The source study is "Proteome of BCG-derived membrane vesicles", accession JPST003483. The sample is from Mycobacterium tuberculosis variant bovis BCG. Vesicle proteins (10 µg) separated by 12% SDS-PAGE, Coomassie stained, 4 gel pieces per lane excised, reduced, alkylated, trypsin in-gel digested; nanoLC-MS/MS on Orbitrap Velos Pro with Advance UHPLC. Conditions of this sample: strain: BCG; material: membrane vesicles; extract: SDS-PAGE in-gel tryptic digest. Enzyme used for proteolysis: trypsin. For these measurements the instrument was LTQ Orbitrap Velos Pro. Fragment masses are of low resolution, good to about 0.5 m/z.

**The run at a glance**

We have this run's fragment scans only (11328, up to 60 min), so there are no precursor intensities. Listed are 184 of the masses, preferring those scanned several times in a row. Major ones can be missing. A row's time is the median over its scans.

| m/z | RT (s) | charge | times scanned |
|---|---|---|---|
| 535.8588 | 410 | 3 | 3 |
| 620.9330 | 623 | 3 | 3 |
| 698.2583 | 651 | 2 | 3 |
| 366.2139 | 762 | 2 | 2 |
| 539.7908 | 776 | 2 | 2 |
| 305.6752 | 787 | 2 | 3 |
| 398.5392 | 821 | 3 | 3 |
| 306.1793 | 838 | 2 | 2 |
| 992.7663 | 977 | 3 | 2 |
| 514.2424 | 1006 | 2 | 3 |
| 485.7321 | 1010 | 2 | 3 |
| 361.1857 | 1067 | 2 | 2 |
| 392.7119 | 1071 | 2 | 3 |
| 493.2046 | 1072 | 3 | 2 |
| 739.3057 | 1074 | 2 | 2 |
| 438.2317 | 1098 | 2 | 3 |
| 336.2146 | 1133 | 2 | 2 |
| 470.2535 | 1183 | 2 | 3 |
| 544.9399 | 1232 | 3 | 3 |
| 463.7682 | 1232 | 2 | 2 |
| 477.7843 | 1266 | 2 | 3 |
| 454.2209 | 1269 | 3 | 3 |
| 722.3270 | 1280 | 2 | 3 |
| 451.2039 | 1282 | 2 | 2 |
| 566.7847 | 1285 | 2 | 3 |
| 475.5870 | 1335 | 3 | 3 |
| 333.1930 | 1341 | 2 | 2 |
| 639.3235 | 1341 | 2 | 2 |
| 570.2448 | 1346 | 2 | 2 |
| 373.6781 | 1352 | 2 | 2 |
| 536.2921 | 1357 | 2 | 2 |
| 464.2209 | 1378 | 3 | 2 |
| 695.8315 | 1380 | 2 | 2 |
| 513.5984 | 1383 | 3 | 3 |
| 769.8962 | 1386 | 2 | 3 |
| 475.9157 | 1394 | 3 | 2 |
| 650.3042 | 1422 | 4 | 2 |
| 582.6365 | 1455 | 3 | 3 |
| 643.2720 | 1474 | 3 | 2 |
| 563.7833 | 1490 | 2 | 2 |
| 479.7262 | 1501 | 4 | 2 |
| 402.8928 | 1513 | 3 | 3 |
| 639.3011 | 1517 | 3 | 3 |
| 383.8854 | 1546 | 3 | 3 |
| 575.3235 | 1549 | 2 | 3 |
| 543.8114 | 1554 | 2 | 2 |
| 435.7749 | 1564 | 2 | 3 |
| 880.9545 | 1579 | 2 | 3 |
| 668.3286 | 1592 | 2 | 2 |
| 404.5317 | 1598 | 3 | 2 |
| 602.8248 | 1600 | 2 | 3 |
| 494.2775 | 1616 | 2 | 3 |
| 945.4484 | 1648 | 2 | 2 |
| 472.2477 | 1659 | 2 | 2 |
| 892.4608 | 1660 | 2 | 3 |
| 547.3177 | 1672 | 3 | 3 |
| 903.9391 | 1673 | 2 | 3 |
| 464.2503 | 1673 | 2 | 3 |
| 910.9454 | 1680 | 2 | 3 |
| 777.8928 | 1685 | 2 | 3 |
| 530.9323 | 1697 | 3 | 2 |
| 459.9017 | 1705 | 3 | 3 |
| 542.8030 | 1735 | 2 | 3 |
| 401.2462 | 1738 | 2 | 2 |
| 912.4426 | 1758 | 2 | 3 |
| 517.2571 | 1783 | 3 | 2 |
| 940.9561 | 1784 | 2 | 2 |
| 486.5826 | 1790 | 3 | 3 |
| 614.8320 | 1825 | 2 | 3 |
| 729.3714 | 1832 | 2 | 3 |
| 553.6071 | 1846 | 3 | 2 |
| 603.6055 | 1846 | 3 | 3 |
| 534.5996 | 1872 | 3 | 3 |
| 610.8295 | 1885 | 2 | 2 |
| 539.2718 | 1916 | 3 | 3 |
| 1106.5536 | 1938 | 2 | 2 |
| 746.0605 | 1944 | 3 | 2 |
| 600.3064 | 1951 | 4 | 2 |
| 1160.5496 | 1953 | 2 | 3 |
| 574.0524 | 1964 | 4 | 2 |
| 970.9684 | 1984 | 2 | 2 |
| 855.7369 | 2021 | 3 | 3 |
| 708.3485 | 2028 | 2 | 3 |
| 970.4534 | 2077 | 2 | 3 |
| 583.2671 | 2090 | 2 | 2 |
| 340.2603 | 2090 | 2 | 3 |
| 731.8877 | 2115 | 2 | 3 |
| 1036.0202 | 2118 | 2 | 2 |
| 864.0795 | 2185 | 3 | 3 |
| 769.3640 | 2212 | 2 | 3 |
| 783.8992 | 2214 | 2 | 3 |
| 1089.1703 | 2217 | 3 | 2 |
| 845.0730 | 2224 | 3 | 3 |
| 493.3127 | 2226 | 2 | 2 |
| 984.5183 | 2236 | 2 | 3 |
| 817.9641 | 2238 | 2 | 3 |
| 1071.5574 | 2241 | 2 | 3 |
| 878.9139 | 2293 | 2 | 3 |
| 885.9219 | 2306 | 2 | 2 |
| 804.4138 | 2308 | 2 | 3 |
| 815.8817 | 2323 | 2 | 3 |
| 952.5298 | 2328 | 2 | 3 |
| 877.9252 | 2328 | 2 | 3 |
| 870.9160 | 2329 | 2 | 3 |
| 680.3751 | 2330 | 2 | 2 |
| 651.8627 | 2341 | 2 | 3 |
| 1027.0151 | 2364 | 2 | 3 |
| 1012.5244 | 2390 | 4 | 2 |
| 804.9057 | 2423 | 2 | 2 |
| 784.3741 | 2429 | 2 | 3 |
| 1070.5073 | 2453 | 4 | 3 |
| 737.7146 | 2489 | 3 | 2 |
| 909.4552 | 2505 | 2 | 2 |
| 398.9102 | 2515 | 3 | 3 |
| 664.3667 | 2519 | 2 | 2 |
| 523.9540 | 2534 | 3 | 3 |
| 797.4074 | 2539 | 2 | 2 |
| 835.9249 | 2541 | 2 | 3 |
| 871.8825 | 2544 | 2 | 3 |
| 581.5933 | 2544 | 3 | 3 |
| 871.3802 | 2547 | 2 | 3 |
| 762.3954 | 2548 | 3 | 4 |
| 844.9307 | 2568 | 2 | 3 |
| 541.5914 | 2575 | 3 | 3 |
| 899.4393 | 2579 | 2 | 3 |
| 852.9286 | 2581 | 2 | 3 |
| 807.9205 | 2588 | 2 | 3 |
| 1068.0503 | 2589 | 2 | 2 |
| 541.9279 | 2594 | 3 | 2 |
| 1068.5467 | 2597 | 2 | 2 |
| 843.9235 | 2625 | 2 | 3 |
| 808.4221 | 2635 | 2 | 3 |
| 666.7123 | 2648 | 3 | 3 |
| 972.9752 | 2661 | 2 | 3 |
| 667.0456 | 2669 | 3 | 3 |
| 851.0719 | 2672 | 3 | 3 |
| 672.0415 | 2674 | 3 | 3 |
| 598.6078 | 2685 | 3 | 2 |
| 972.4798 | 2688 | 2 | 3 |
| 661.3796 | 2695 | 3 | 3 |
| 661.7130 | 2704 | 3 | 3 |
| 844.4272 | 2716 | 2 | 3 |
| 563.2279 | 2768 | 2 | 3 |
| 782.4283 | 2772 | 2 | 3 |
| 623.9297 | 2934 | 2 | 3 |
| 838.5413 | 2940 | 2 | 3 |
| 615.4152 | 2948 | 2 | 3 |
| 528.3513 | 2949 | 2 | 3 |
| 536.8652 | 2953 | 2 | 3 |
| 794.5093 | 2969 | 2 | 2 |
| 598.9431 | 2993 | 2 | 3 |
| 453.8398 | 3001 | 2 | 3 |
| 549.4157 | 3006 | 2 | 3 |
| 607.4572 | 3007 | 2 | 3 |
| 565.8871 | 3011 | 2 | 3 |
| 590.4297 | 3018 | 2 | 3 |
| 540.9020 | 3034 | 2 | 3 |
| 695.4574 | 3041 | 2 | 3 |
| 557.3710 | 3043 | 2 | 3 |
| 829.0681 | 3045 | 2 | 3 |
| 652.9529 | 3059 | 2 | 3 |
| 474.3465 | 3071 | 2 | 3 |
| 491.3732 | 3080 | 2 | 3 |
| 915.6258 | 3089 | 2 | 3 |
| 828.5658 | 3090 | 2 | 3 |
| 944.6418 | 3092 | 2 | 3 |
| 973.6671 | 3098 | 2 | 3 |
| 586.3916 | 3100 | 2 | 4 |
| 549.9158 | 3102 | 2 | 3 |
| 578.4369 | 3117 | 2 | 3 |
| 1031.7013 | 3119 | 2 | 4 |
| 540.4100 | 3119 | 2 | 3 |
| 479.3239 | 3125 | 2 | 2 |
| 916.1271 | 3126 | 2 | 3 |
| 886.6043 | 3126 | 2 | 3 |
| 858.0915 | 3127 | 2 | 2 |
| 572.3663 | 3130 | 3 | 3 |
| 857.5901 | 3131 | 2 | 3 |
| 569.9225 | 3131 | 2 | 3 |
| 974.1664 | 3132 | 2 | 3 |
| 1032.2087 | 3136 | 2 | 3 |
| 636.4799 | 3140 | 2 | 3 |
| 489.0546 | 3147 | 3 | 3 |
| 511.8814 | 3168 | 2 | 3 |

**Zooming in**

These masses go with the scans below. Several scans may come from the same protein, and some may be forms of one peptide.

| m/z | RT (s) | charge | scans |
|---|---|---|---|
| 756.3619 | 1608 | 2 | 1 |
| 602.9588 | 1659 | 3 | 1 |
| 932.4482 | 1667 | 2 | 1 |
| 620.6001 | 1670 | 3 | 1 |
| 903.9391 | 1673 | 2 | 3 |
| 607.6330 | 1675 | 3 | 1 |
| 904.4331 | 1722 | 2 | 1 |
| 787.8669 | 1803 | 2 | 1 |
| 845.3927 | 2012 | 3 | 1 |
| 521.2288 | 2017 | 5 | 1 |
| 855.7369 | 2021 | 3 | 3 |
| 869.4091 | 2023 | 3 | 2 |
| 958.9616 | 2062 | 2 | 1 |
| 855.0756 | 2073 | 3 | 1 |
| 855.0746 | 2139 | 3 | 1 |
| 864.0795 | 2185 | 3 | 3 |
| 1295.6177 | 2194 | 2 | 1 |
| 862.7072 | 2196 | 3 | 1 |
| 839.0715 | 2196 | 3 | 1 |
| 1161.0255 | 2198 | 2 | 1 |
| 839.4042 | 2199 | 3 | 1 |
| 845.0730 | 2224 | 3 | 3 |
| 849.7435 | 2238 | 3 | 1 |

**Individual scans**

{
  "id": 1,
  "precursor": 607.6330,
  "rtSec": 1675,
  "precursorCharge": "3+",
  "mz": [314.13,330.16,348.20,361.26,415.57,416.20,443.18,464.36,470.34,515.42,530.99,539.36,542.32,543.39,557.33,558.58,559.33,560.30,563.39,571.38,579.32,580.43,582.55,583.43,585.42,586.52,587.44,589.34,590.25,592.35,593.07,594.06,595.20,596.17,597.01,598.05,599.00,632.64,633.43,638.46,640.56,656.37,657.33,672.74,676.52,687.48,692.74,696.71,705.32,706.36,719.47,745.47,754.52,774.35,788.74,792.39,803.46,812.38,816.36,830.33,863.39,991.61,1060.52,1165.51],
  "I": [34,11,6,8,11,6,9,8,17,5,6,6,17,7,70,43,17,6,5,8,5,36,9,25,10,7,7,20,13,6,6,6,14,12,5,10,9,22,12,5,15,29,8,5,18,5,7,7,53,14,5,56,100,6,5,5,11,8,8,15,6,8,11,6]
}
Hits: {"LGEELYSAQC(+71.04)VSRPPT": "90%"}
Fragment ions:
314.13: y3+
470.34: y4+
515.42: y9++
539.36: y5-H2O+
542.32: b5+
543.39: b5+ isotope
557.33: y5+
558.58: y10++
583.43: b10++
638.46: y6-H2O+
640.56: y11++
656.37: y6+
657.33: y6+ isotope
676.52: b12++
705.32: b6+
706.36: b6+ isotope
745.47: b13-H2O++
754.52: b13++
774.35: b7-H2O+
792.39: b7+
812.38: y7-H2O+
830.33: y7+
863.39: b8+
991.61: b9+
1165.51: b10+

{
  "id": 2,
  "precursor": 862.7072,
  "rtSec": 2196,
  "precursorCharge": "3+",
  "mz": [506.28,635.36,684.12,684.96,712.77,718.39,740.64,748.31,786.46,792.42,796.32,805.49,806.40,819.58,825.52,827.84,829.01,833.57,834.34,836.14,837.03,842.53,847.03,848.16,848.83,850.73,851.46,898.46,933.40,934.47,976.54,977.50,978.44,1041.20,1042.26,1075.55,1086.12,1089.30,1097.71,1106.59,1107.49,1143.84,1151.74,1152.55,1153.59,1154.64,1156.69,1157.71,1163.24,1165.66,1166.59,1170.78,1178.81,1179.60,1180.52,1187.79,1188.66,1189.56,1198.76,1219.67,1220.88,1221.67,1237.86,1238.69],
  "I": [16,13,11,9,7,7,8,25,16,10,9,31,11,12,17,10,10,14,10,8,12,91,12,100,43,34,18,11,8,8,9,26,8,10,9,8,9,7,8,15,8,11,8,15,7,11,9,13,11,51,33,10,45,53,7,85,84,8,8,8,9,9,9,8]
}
Hits: no confident match

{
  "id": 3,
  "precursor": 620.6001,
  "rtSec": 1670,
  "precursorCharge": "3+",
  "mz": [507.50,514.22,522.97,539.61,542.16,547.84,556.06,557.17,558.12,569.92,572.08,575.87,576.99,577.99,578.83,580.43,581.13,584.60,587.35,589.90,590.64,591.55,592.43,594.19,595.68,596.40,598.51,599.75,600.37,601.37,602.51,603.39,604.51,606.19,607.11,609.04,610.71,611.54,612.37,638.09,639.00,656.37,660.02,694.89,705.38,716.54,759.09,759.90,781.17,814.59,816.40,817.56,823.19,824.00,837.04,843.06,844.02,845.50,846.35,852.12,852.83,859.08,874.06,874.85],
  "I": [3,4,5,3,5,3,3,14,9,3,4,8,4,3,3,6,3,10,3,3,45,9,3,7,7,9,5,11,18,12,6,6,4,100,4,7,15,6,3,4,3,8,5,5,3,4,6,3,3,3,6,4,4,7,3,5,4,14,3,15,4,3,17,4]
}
Hits: no reliable match

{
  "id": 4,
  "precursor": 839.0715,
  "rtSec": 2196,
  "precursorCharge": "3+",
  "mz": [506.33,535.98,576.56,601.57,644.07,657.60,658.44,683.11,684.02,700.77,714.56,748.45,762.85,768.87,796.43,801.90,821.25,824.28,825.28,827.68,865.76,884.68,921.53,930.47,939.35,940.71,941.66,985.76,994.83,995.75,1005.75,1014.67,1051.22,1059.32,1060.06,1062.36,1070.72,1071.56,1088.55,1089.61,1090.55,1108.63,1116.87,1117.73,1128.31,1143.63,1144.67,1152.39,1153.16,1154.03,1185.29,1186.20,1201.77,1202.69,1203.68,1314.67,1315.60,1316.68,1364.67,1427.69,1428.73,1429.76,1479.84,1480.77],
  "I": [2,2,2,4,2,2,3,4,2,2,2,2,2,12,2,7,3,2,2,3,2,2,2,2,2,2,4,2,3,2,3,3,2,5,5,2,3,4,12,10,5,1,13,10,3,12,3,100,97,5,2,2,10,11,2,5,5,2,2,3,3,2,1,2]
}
Hits: {"IVADEEEHIDYLET(-18.01)QLELMDK": "65%", "IVADEEEHIDYLE(-18.01)TQLELMDK": "20%"}
The site of the modification is ambiguous.
Fragment ions (top candidate):
506.33: y4+
601.57: y10++
683.11: y11++
865.76: y14++
994.83: y16++
1005.75: b17++
1059.32: y17++
1071.56: y9-NH3+
1088.55: y9+
1089.61: y9+ isotope
1116.87: y18++
1152.39: y19++
1185.29: b20++
1201.77: y20++ or y10+
1314.67: b11+
1315.60: b11+ isotope
1364.67: y11+
1427.69: b12+
1428.73: b12+ isotope

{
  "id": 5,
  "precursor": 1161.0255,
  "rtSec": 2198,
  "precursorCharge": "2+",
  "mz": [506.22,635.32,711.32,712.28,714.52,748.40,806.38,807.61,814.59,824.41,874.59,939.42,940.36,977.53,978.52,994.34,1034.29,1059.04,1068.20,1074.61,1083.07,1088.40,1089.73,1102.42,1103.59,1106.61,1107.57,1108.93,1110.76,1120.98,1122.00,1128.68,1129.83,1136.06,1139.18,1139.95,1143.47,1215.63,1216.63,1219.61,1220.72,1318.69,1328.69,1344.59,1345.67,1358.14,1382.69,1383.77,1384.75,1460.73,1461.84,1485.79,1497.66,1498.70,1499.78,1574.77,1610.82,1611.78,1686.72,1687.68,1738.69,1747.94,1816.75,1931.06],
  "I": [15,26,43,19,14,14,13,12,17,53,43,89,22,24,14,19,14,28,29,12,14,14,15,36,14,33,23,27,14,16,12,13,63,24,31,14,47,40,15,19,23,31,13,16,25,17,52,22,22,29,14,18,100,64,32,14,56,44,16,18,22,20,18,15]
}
Hits: {"ADEEEHIDYLETQLELMDK": "99%"}
Fragment ions:
506.22: y4+
635.32: y5+
711.32: b6+
712.28: b6+ isotope
748.40: y6+
806.38: b7-H2O+
824.41: b7+
874.59: y14++
939.42: b8+
940.36: b8+ isotope
977.53: y8+
978.52: y8+ isotope
1059.04: y17-H2O++
1068.20: y17++
1102.42: b9+
1103.59: b9+ isotope
1106.61: y9+
1107.57: y9+ isotope
1215.63: b10+
1216.63: b10+ isotope
1219.61: y10+
1344.59: b11+
1382.69: y11+
1383.77: y11+ isotope
1497.66: y12+
1498.70: y12+ isotope
1610.82: y13+
1611.78: y13+ isotope
1686.72: b14+
1687.68: b14+ isotope
1747.94: y14+

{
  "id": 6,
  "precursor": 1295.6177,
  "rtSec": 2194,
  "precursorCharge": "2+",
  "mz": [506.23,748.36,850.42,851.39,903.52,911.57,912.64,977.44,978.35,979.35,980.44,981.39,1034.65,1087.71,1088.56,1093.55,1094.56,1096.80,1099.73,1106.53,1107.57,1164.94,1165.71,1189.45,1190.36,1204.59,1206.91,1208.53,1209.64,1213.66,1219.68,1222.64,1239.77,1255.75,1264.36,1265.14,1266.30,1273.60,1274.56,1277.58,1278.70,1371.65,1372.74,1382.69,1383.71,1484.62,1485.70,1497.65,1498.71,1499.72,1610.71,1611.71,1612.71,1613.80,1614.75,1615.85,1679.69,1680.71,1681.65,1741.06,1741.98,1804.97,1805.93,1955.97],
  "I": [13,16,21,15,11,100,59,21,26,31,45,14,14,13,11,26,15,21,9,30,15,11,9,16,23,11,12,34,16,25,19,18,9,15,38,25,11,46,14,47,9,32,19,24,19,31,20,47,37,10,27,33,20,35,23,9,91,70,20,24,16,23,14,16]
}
Relative to scan 5, the neutral mass is about 269.18 Da heavier. Shared peaks include that scan's y4+, y6+, y8+, y9+, y10+, y11+, y12+ and y13+. Shifted by that mass: scan 5's b6+ to 980.44 (b8+ here), b7+ to 1093.55 (b9+ here), b8+ to 1208.53 (b10+ here), b9+ to 1371.65 (b11+ here), b10+ to 1484.62 (b12+ here).
Hits: {"IVADEEEH(+57.02)IDYLETQLELMDK": "85%"}
Fragment ions:
506.23: y4+
748.36: y6+
977.44: y8+
980.44: b8+
981.39: b8+ isotope
1093.55: b9+
1094.56: b9+ isotope
1096.80: y17++
1099.73: b18++
1106.53: y9+
1107.57: y9+ isotope
1189.45: y19++
1208.53: b10+
1209.64: b10+ isotope
1219.68: y10+
1222.64: b20++
1371.65: b11+
1372.74: b11+ isotope
1382.69: y11+
1383.71: y11+ isotope
1484.62: b12+
1485.70: b12+ isotope
1497.65: y12+
1498.71: y12+ isotope
1610.71: y13+
1611.71: y13+ isotope
1613.80: b13+
1614.75: b13+ isotope
1804.97: y14+
1805.93: y14+ isotope
1955.97: b16+

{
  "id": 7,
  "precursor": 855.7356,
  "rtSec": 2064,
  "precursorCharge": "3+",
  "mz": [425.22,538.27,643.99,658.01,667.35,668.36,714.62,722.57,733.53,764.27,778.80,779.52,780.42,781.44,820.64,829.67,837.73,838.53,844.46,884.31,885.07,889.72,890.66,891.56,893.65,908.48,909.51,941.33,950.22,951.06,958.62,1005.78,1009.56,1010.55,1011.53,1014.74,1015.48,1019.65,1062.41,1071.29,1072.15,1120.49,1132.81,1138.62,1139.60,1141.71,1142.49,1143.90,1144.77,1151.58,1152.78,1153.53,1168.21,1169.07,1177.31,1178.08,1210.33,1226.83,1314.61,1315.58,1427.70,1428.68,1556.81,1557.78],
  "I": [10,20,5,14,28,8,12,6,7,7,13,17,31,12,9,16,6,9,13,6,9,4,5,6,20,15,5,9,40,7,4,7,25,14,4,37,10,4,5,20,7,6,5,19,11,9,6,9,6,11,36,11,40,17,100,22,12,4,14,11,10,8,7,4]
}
Hits: {"IVADEEEHIDYLETQLELM(+31.99)DK": "90%"}
Fragment ions:
425.22: y3+
538.27: y4+
658.01: b11++
667.35: y5+
668.36: y5+ isotope
714.62: b12++
778.80: b13++
780.42: y6+
781.44: y6+ isotope
820.64: b14-H2O++
829.67: b14++
890.66: y14++
893.65: b15++
908.48: y7+
909.51: y7+ isotope
950.22: b16++
1009.56: y8+
1010.55: y8+ isotope
1014.74: b17++
1019.65: y16++
1071.29: b18++
1120.49: y9-H2O+
1138.62: y9+
1139.60: y9+ isotope
1141.71: y18++
1151.58: b10+
1152.78: b19++
1168.21: y19-H2O++
1177.31: y19++
1210.33: b20++
1226.83: y20++
1314.61: b11+
1315.58: b11+ isotope
1427.70: b12+
1428.68: b12+ isotope
1556.81: b13+
1557.78: b13+ isotope

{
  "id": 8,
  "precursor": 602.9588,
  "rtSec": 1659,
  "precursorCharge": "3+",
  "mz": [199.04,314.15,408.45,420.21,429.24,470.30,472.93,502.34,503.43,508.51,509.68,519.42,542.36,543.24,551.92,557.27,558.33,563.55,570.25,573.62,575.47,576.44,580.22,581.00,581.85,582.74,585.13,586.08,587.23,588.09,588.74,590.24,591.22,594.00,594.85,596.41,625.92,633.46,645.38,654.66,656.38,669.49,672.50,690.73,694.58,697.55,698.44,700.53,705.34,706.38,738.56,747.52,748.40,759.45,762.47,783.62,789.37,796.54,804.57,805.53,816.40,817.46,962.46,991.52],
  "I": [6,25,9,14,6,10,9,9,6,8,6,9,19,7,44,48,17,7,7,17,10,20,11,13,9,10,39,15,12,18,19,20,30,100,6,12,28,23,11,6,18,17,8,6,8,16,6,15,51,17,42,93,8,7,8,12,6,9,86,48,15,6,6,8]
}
Against scan 1, the neutral mass is about 14.02 Da lighter. Shared peaks include that scan's b5+, b6+, b9+, y3+, y4+, y5+ and y6+. Shifted by that mass, divided by the ion's charge: scan 1's b10++ to 576.44, b12++ to 669.49, b13++ to 747.52, y7+ to 816.40, y9++ to 508.51.
Hits: {"LGEELYSAQC(+57.02)VSRPPT": "99%"}
Fragment ions:
199.04: y2-H2O+
314.15: y3+
429.24: b4+
470.30: y4+
472.93: y8++
508.51: y9++
542.36: b5+
543.24: b5+ isotope
551.92: y10++
557.27: y5+
558.33: y5+ isotope
576.44: b10++
625.92: b11++
633.46: y11++
656.38: y6+
669.49: b12++
705.34: b6+
706.38: b6+ isotope
738.56: b13-H2O++
747.52: b13++
816.40: y7+
817.46: y7+ isotope
991.52: b9+

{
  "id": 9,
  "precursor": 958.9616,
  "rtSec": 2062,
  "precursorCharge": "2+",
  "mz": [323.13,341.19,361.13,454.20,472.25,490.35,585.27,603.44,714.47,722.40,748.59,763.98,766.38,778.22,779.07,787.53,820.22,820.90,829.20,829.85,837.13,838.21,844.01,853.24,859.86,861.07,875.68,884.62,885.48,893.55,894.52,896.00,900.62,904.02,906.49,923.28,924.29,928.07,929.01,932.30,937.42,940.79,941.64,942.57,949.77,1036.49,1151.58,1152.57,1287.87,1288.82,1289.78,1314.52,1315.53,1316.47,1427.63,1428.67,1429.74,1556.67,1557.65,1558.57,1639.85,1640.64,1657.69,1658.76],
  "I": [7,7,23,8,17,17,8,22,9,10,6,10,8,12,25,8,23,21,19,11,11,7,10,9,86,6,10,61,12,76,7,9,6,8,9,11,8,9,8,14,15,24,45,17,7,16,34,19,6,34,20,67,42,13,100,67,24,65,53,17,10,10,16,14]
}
Relative to scan 7, this peptide measures about 648.28 Da lighter. Shared peaks include scan 7's b10+, b11+, b12+, b12++, b13+ and b13++. Shifted by that mass: scan 7's y8+ to 361.13 (y3+ here), y9+ to 490.35 (y4+ here).
Hits: {"IVADEEEHIDYLETQL": "99%"}
Fragment ions:
361.13: y3+
472.25: y4-H2O+
490.35: y4+
585.27: y5-H2O+
603.44: y5+
714.47: b12++
766.38: y6+
779.07: b13++
844.01: y14-H2O++
893.55: b15++ or y15-H2O++
923.28: b8+
924.29: b8+ isotope
1036.49: b9+
1151.58: b10+
1152.57: b10+ isotope
1314.52: b11+
1315.53: b11+ isotope
1427.63: b12+
1428.67: b12+ isotope
1556.67: b13+
1557.65: b13+ isotope
1657.69: b14+
1658.76: b14+ isotope

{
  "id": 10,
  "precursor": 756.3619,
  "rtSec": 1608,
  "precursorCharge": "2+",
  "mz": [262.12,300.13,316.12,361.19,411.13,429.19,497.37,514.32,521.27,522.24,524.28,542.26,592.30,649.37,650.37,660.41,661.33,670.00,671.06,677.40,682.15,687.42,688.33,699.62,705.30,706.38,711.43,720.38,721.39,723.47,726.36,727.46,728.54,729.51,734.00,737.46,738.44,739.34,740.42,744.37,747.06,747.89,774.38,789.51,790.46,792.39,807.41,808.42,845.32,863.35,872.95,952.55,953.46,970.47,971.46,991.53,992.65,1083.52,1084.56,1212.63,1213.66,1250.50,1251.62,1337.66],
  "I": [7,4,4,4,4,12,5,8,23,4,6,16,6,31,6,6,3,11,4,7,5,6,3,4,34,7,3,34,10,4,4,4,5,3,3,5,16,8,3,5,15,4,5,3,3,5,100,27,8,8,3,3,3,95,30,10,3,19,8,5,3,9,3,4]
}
Compared with scan 8, the neutral mass is about 295.15 Da lighter. Recurring here: scan 8's b4+, b5+, b6+ and b9+. Moved by the same mass: that scan's y5+ to 262.12 (y2+ here), y6+ to 361.19 (y3+ here), y7+ to 521.27 (y4+ here).
Hits: {"LGEELYSAQC(+57.02)VSR": "99%"}
Fragment ions:
262.12: y2+
300.13: b3+
361.19: y3+
411.13: b4-H2O+
429.19: b4+
514.32: a5+
521.27: y4+
522.24: y4+ isotope
524.28: b5-H2O+
542.26: b5+
649.37: y5+
650.37: y5+ isotope
677.40: a6+
687.42: b6-H2O+
688.33: b6-H2O+ isotope
705.30: b6+
706.38: b6+ isotope
720.38: y6+
721.39: y6+ isotope
747.06: precursor-H2O++
774.38: b7-H2O+
792.39: b7+
807.41: y7+
808.42: y7+ isotope
845.32: b8-H2O+
863.35: b8+
970.47: y8+
971.46: y8+ isotope
991.53: b9+
992.65: b9+ isotope
1083.52: y9+
1084.56: y9+ isotope
1212.63: y10+
1213.66: y10+ isotope
1250.50: b11+
1251.62: b11+ isotope
1337.66: b12+

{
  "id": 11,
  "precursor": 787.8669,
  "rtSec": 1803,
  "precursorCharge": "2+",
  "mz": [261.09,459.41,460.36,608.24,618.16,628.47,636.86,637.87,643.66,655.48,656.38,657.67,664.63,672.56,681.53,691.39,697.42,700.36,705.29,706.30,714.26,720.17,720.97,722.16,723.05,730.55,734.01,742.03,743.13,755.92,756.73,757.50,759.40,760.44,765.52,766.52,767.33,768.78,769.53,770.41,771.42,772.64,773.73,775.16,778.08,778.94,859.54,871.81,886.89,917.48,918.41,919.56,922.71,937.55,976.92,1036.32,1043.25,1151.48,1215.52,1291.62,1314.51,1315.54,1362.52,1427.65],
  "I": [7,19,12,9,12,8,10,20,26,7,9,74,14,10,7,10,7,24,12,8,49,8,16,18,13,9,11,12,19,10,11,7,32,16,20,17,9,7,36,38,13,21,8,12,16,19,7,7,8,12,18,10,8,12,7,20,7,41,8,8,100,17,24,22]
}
Relative to scan 9, this peptide measures about 342.19 Da lighter. Recurring here: scan 9's b9+, b10+, b11+, b12+ and b12++. Shifted by that mass: that scan's y5+ to 261.09 (y2+ here).
Hits: {"IVADEEEHIDYLE": "99%"}
Fragment ions:
261.09: y2+
657.67: b11++
714.26: b12++
778.94: precursor-H2O++
918.41: y7+
919.56: y7+ isotope
1036.32: b9+
1151.48: b10+
1291.62: y10+
1314.51: b11+
1315.54: b11+ isotope
1362.52: y11+
1427.65: b12+

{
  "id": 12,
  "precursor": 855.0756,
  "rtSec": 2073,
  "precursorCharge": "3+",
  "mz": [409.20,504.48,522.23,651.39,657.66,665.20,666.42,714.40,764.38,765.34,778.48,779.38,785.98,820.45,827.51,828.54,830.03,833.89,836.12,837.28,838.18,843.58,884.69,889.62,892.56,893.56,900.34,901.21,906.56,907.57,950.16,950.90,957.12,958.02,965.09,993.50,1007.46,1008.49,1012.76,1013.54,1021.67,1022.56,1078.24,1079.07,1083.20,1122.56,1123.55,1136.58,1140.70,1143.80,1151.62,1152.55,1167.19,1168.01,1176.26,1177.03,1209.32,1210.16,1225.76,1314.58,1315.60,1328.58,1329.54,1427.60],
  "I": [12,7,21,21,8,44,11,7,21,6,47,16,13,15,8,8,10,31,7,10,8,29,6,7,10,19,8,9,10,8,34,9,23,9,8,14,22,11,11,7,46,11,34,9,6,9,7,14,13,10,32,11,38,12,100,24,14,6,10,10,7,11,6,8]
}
Relative to scan 6, this peptide measures about 27.02 Da lighter. Moved by the same mass, divided by the ion's charge: scan 6's b20++ to 1209.32, y17++ to 1083.20, y19++ to 1176.26.
Hits: {"IVADEEEHIDYLE(+14.02)TQLELM(+15.99)DK": "50%", "IVADEEEHIDYLETQLE(+14.02)LM(+15.99)DK": "30%"}
The site of the modification is ambiguous.
Fragment ions (top candidate):
409.20: y3+
522.23: y4+
651.39: y5+
657.66: b11++
714.40: b12++
764.38: y6+
765.34: y6+ isotope
785.98: b13++
827.51: b14-H2O++
889.62: y14++
892.56: y7+
900.34: b15++
957.12: b16++
993.50: y8+
1021.67: b17++
1078.24: b18++
1083.20: y17++
1136.58: y9+
1140.70: y18++
1151.62: b19++ or b10+
1167.19: y19-H2O++
1176.26: y19++
1209.32: b20++
1225.76: y20++
1314.58: b11+
1315.60: b11+ isotope
1427.60: b12+

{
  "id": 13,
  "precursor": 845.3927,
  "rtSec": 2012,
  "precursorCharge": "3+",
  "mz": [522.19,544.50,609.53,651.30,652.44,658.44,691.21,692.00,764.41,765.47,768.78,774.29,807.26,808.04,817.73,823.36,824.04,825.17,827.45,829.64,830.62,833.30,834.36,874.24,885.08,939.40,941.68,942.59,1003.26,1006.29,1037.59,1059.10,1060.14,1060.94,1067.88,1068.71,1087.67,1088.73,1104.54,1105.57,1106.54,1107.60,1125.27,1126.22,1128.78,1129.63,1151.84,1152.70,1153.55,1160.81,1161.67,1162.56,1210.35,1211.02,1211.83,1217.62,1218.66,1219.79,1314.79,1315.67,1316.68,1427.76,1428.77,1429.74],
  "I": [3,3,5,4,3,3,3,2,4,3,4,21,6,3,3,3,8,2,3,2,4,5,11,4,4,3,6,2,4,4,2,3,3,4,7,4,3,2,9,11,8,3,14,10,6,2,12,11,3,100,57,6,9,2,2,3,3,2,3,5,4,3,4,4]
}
Hits: not identified

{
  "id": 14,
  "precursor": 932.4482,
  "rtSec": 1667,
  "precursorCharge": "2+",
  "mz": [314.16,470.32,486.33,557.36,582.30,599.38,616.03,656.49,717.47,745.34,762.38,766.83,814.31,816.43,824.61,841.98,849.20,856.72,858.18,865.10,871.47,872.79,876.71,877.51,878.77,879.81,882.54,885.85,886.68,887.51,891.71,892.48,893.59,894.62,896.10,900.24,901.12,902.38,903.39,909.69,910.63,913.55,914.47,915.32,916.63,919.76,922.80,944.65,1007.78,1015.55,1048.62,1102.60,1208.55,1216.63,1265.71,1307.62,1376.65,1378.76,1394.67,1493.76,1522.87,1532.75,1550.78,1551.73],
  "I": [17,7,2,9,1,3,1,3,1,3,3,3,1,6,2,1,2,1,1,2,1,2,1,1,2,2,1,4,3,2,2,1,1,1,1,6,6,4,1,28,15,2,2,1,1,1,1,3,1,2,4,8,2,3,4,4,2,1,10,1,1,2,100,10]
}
Relative to scan 8, the neutral mass is about 57.03 Da heavier. Shared peaks include scan 8's y3+, y4+, y5+, y6+ and y7+. Moved by the same mass: scan 8's b5+ to 599.38, b6+ to 762.38, b9+ to 1048.62.
Hits: {"(+57.02)-LGEELYSAQC(+57.02)VSRPPT": "65%"}
Fragment ions:
314.16: y3+
470.32: y4+
557.36: y5+
599.38: b5+
656.49: y6+
762.38: b6+
816.43: y7+
902.38: b8-H2O+
903.39: b8-H2O+ isotope
944.65: y8+
1015.55: y9+
1048.62: b9+
1102.60: y10+
1208.55: b10+
1265.71: y11+
1307.62: b11+
1394.67: b12+
1550.78: b13+
1551.73: b13+ isotope

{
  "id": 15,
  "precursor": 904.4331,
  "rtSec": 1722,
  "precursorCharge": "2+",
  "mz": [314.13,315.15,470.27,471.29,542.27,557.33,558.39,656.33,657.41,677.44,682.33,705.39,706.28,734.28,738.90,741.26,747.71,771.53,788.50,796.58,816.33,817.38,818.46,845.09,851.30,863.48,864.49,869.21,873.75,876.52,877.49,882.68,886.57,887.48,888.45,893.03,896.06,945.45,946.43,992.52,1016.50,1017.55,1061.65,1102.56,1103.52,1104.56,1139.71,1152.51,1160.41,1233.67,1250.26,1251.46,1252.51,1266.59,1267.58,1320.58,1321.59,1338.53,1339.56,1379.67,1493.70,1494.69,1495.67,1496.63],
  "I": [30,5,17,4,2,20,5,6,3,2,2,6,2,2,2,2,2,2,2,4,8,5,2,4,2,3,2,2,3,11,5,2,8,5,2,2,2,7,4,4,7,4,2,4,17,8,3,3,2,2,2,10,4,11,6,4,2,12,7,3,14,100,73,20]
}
Relative to scan 8, this peptide measures about 1.00 Da heavier. Recurring here: that scan's b5+, b6+, y3+, y4+, y5+, y6+ and y7+.
Hits: {"LGEELYSAQ(+0.98)C(+57.02)VSRPPT": "99%"}
Fragment ions:
314.13: y3+
470.27: y4+
471.29: y4+ isotope
542.27: b5+
557.33: y5+
558.39: y5+ isotope
656.33: y6+
657.41: y6+ isotope
705.39: b6+
706.28: b6+ isotope
816.33: y7+
817.38: y7+ isotope
863.48: b8+
945.45: y8+
946.43: y8+ isotope
992.52: b9+
1016.50: y9+
1017.55: y9+ isotope
1103.52: y10+
1104.56: y10+ isotope
1152.51: b10+
1251.46: b11+
1252.51: b11+ isotope
1266.59: y11+
1267.58: y11+ isotope
1320.58: b12-H2O+
1338.53: b12+
1339.56: b12+ isotope
1379.67: y12+
1494.69: b13+
1495.67: b13+ isotope

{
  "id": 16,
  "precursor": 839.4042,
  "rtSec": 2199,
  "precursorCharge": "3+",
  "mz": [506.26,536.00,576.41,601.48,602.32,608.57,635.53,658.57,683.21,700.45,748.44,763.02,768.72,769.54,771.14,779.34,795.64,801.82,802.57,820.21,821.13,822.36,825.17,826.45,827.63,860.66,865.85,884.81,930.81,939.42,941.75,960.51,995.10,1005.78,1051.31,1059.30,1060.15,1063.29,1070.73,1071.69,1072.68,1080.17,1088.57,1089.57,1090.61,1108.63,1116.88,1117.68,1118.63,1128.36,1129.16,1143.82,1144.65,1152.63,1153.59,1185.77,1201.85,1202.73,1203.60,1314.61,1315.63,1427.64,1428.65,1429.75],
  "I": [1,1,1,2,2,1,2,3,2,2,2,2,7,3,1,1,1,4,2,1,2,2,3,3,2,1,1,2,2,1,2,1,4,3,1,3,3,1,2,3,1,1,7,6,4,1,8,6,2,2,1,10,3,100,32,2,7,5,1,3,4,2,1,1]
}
Hits: {"IVADEEEHIDYLETQ(-17.03)LELMDK": "40%"}
Fragment ions:
748.44: y6+
941.75: b16++
995.10: y16++
1071.69: y9-H2O+
1072.68: y9-H2O+ isotope
1143.82: y19-H2O++
1152.63: y19++
1314.61: b11+

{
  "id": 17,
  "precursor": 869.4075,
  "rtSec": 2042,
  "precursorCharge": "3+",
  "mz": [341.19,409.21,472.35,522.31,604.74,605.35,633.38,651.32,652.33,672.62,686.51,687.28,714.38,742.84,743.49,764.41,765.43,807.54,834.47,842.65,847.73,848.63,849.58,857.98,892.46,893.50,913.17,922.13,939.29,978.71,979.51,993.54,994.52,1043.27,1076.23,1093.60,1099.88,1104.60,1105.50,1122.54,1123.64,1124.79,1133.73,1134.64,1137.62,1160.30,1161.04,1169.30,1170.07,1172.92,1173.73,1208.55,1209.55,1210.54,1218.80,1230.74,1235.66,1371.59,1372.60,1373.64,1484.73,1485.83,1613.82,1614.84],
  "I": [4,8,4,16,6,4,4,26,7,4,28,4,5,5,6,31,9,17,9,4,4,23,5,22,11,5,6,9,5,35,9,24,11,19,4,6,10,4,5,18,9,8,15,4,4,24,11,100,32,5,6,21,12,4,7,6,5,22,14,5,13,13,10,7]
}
Against scan 6, the neutral mass is about 15.98 Da heavier. The peaks in common include scan 6's b9+, b10+, b11+, b12+, b13+ and b18++. Shifted by that mass, divided by the ion's charge: that scan's b20++ to 1230.74, y4+ to 522.31, y6+ to 764.41, y8+ to 993.54, y9+ to 1122.54.
Hits: {"(+57.02)-IVADEEEHIDYLETQLELM(+15.99)DK": "65%"}
Fragment ions:
341.19: b3+
409.21: y3+
522.31: y4+
604.74: b10++
633.38: y5-H2O+
651.32: y5+
652.33: y5+ isotope
686.51: b11++
714.38: b6+
742.84: b12++
764.41: y6+
765.43: y6+ isotope
807.54: b13++
857.98: b14++
892.46: y7+
893.50: y7+ isotope
922.13: b15++
978.71: b16++
993.54: y8+
994.52: y8+ isotope
1043.27: b17++
1076.23: y17++
1093.60: b9+
1099.88: b18++
1104.60: y9-H2O+
1105.50: y9-NH3+
1122.54: y9+
1123.64: y9+ isotope
1133.73: y18++
1169.30: y19++
1172.92: b19++
1208.55: b10+
1209.55: b10+ isotope
1218.80: y20++
1230.74: b20++
1235.66: y10+
1371.59: b11+
1372.60: b11+ isotope
1484.73: b12+
1485.83: b12+ isotope
1613.82: b13+
1614.84: b13+ isotope

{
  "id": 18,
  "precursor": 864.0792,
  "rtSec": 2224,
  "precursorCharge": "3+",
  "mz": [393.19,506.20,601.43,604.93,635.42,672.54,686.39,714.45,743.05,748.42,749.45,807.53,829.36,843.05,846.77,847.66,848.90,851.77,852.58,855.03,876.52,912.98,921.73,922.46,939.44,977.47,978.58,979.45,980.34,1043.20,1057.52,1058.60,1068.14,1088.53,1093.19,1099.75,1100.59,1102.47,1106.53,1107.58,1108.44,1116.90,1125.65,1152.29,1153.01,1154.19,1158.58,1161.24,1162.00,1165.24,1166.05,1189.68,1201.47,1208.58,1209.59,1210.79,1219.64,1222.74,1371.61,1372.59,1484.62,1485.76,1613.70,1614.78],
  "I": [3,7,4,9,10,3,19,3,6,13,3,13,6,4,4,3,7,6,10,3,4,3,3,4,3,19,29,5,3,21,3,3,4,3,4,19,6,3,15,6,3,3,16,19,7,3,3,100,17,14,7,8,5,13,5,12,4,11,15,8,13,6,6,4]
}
Same neutral mass as scan 6, in a different charge state and at about the same time. A modification may sit on another residue here, which would move the fragments between the two sites. The peaks in common include that scan's b13+, b18++, b20++, y4+, y6+, y8+, y9+ and y10+.
Hits: {"(+57.02)-IVADEEEHIDYLETQLELMDK": "75%"}
Fragment ions:
393.19: y3+
506.20: y4+
601.43: y10-H2O++
604.93: b10++
635.42: y5+
686.39: b11++ or a6+
714.45: b6+
743.05: b12++
748.42: y6+
807.53: b13++
848.90: b14-H2O++
876.52: y7+
912.98: b15-H2O++
977.47: y8+
978.58: b16++
1043.20: b17++
1068.14: y17++
1088.53: y9-H2O+
1099.75: b18++
1106.53: y9+
1107.58: y9+ isotope
1125.65: y18++
1161.24: y19++
1165.24: b19++
1208.58: b10+
1209.59: b10+ isotope
1210.79: y20++
1219.64: y10+
1222.74: b20++
1371.61: b11+
1372.59: b11+ isotope
1484.62: b12+
1485.76: b12+ isotope
1613.70: b13+
1614.78: b13+ isotope

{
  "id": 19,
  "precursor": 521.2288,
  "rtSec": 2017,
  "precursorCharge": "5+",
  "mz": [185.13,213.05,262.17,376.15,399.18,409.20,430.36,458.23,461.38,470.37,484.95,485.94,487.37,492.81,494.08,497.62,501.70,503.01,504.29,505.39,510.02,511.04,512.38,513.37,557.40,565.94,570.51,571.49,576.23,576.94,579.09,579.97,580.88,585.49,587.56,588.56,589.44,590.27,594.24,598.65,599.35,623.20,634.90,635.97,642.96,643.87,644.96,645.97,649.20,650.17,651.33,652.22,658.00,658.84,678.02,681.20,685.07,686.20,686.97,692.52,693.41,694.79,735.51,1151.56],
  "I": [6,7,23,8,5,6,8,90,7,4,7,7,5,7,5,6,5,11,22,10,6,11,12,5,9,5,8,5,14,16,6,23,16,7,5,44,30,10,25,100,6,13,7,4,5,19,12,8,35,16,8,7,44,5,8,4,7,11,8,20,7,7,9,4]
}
Hits: {"IVADEEEHIDYLETQLELM(+15.99)DK, carrying an iron(III) ion in place of three protons (+52.911 Da) at an undetermined site": "90%"}
Fragment ions:
185.13: a2+
213.05: b2+
262.17: y2+
399.18: b4+
409.20: y3+
504.29: y4-H2O+
505.39: y4-H2O+ isotope
576.23: b10++
588.56: y9++
649.20: y15+++ or b11-H2O++
658.00: b11++
692.52: y16+++
735.51: y17+++
1151.56: b10+

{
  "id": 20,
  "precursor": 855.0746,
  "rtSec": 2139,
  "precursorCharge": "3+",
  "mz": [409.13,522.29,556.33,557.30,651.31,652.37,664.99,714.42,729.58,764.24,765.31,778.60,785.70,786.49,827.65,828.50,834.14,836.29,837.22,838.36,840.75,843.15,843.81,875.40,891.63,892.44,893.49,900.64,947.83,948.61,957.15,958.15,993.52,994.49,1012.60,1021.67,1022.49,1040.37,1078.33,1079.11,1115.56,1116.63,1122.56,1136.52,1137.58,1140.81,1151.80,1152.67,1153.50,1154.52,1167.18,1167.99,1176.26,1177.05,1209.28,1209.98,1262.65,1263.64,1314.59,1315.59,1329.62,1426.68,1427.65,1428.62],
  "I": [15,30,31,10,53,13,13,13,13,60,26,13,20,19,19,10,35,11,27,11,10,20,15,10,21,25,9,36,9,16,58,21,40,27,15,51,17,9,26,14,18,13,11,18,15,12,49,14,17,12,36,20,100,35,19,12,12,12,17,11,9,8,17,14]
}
Compared with scan 7, the neutral mass is about 1.98 Da lighter. Recurring here: scan 7's b11+, b12+ and b12++.
Hits: {"IVADEEEHIDYLE(+14.02)TQLELM(+15.99)DK": "90%"}
Fragment ions:
409.13: y3+
522.29: y4+
651.31: y5+
652.37: y5+ isotope
714.42: b12++
764.24: y12++ or y6+
827.65: b14-H2O++
836.29: b14++
875.40: y7-NH3+
891.63: b15-H2O++
892.44: y7+
893.49: y7+ isotope
900.64: b15++
957.15: b16++
993.52: y8+
994.49: y8+ isotope
1012.60: b17-H2O++
1021.67: b17++
1078.33: b18++
1136.52: y9+
1137.58: y9+ isotope
1140.81: y18++
1151.80: b19++
1167.18: y19-H2O++
1176.26: y19++
1209.28: b20++
1314.59: b11+
1315.59: b11+ isotope
1427.65: b12+
1428.62: b12+ isotope

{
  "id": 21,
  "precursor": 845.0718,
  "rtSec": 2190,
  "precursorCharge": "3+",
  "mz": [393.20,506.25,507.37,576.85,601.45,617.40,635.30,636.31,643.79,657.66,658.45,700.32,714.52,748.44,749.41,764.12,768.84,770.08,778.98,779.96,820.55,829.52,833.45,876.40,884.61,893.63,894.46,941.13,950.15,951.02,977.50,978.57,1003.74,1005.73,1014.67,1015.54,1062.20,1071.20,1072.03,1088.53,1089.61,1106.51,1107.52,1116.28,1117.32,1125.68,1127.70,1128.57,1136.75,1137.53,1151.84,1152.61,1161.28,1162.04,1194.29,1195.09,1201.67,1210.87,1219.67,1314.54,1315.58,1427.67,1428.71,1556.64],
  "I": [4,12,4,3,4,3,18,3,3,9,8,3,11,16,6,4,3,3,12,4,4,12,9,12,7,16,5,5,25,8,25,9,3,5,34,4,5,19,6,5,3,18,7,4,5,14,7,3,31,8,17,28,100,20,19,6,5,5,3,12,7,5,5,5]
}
Against scan 6, the neutral mass is about 57.03 Da lighter. Shared peaks include scan 6's y4+, y6+, y8+, y9+ and y10+. Moved by the same mass, divided by the ion's charge: scan 6's b11+ to 1314.54, b12+ to 1427.67, b13+ to 1556.64, b18++ to 1071.20, b20++ to 1194.29.
Hits: {"IVADEEEHIDYLETQLELMDK": "99%"}
Fragment ions:
393.20: y3+
506.25: y4+
507.37: y4+ isotope
601.45: y10-H2O++
635.30: y5+
636.31: y5+ isotope
657.66: b11++
714.52: b12++
748.44: y6+
778.98: b13++
829.52: b14++
876.40: y7+
893.63: b15++
950.15: b16++
977.50: y8+
978.57: y8+ isotope
1003.74: y16++
1014.67: b17++
1071.20: b18++
1088.53: y9-H2O+
1089.61: y9-H2O+ isotope
1106.51: y9+
1107.52: y9+ isotope
1125.68: y18++
1136.75: b19++
1161.28: y19++
1194.29: b20++
1219.67: y10+
1314.54: b11+
1315.58: b11+ isotope
1427.67: b12+
1428.71: b12+ isotope
1556.64: b13+

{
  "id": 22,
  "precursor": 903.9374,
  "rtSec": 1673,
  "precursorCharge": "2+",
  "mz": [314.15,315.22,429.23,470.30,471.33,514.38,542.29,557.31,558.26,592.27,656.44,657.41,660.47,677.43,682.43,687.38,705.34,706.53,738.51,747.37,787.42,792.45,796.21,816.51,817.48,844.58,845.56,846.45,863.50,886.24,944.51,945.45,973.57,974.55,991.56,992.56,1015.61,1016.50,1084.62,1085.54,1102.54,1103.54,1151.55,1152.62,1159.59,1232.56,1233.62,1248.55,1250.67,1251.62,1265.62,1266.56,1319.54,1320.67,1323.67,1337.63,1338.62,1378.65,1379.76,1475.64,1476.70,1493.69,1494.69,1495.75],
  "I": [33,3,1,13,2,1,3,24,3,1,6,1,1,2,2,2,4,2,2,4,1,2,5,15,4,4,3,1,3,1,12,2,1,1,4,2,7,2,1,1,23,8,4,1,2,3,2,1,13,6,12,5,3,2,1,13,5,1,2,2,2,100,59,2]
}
Same neutral mass as scan 8, in a different charge state and at about the same time. The peaks in common include that scan's b6+, b9+, b13++, y3+, y4+, y5+, y6+ and y7+.
Hits: {"LGEELYSAQC(+57.02)VSRPPT": "99%"}
Fragment ions:
314.15: y3+
470.30: y4+
471.33: y4+ isotope
542.29: b5+
557.31: y5+
558.26: y5+ isotope
656.44: y6+
657.41: y6+ isotope
705.34: b6+
706.53: b6+ isotope
747.37: b13++
816.51: y7+
817.48: y7+ isotope
844.58: b15++
863.50: b8+
944.51: y8+
945.45: y8+ isotope
991.56: b9+
992.56: b9+ isotope
1015.61: y9+
1016.50: y9+ isotope
1102.54: y10+
1103.54: y10+ isotope
1151.55: b10+
1152.62: b10+ isotope
1232.56: b11-H2O+
1250.67: b11+
1251.62: b11+ isotope
1265.62: y11+
1266.56: y11+ isotope
1319.54: b12-H2O+
1337.63: b12+
1338.62: b12+ isotope
1493.69: b13+
1494.69: b13+ isotope

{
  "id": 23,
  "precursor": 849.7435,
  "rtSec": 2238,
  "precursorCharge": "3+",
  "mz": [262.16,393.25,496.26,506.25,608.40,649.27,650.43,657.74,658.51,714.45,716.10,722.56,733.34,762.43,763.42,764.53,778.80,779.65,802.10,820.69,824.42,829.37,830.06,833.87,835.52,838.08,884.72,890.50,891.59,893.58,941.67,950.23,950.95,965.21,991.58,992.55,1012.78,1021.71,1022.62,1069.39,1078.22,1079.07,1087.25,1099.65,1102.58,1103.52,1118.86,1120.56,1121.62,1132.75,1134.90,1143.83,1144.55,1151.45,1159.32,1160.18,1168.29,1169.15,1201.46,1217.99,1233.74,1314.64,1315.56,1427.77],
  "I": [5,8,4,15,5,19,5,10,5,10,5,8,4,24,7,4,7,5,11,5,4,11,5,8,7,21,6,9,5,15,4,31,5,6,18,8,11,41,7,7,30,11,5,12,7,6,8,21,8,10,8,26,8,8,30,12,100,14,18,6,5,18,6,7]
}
Relative to scan 21, the neutral mass is about 14.02 Da heavier. Recurring here: that scan's b12+, b12++, b13++, b14++, b15++, b16++, y3+ and y4+. Moved by the same mass, divided by the ion's charge: scan 21's b17++ to 1021.71, b18++ to 1078.22, b19++ to 1143.83, b20++ to 1201.46, y5+ to 649.27.
Hits: {"IVADEEEHIDYLETQLE(+14.02)LMDK": "90%"}
Fragment ions:
262.16: y2+
393.25: y3+
496.26: y8++
506.25: y4+
608.40: y10-H2O++
649.27: y5+
650.43: y5+ isotope
657.74: b11++
714.45: b12++
762.43: y6+
763.42: y6+ isotope
778.80: b13++
829.37: b14++
890.50: y7+
891.59: y7+ isotope
893.58: b15++
950.23: b16++
991.58: y8+
992.55: y8+ isotope
1012.78: b17-H2O++
1021.71: b17++
1078.22: b18++
1102.58: y9-H2O+
1120.56: y9+
1121.62: y9+ isotope
1132.75: y18++
1143.83: b19++
1151.45: b10+
1168.29: y19++
1201.46: b20++
1233.74: y10+
1314.64: b11+
1315.56: b11+ isotope
1427.77: b12+

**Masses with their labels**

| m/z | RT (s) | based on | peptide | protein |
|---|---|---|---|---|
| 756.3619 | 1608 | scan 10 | LGEELYSAQC(+57.02)VSR | bfr |
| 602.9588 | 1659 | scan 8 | LGEELYSAQC(+57.02)VSRPPT | bfr |
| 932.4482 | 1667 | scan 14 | (+57.02)-LGEELYSAQC(+57.02)VSRPPT (uncertain) | bfr, if the peptide is right |
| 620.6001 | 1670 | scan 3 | not assigned | - |
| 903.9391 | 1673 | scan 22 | LGEELYSAQC(+57.02)VSRPPT | bfr |
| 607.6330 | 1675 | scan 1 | LGEELYSAQC(+71.04)VSRPPT | bfr |
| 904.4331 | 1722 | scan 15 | LGEELYSAQ(+0.98)C(+57.02)VSRPPT | bfr |
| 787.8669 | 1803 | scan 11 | IVADEEEHIDYLE | bfr |
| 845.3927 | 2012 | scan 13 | not assigned | - |
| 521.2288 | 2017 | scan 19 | IVADEEEHIDYLETQLELM(+15.99)DK, carrying an iron(III) ion in place of three protons (+52.911 Da) at an undetermined site | bfr |
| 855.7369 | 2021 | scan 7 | IVADEEEHIDYLETQLELM(+31.99)DK | bfr |
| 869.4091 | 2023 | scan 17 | (+57.02)-IVADEEEHIDYLETQLELM(+15.99)DK (uncertain) | bfr, if the peptide is right |
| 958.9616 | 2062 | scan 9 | IVADEEEHIDYLETQL | bfr |
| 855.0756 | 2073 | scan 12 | IVADEEEHIDYLE(+14.02)TQLELM(+15.99)DK (uncertain) | bfr, if the peptide is right |
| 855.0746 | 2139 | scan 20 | IVADEEEHIDYLE(+14.02)TQLELM(+15.99)DK | bfr |
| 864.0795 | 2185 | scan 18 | (+57.02)-IVADEEEHIDYLETQLELMDK (uncertain) | bfr, if the peptide is right |
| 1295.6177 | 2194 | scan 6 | IVADEEEH(+57.02)IDYLETQLELMDK | bfr |
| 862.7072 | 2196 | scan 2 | not assigned | - |
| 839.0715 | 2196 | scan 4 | IVADEEEHIDYLET(-18.01)QLELMDK (site uncertain) | bfr |
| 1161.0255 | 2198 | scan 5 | ADEEEHIDYLETQLELMDK | bfr |
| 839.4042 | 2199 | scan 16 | IVADEEEHIDYLETQ(-17.03)LELMDK (only a guess) | bfr, if the peptide is right |
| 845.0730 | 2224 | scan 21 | IVADEEEHIDYLETQLELMDK | bfr |
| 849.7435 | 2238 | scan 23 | IVADEEEHIDYLETQLE(+14.02)LMDK | bfr |

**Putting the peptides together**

- Scans 1, 4, 5, 6, 7, 8, 9, 10, 11, 15, 19, 20, 21, 22 and 23: 6 peptides of Bacterioferritin BfrA (bfr, P9WPQ9). These scans cover residues 123-159 of its 159 residues. Scans 12, 14, 16, 17 and 18 may belong here too.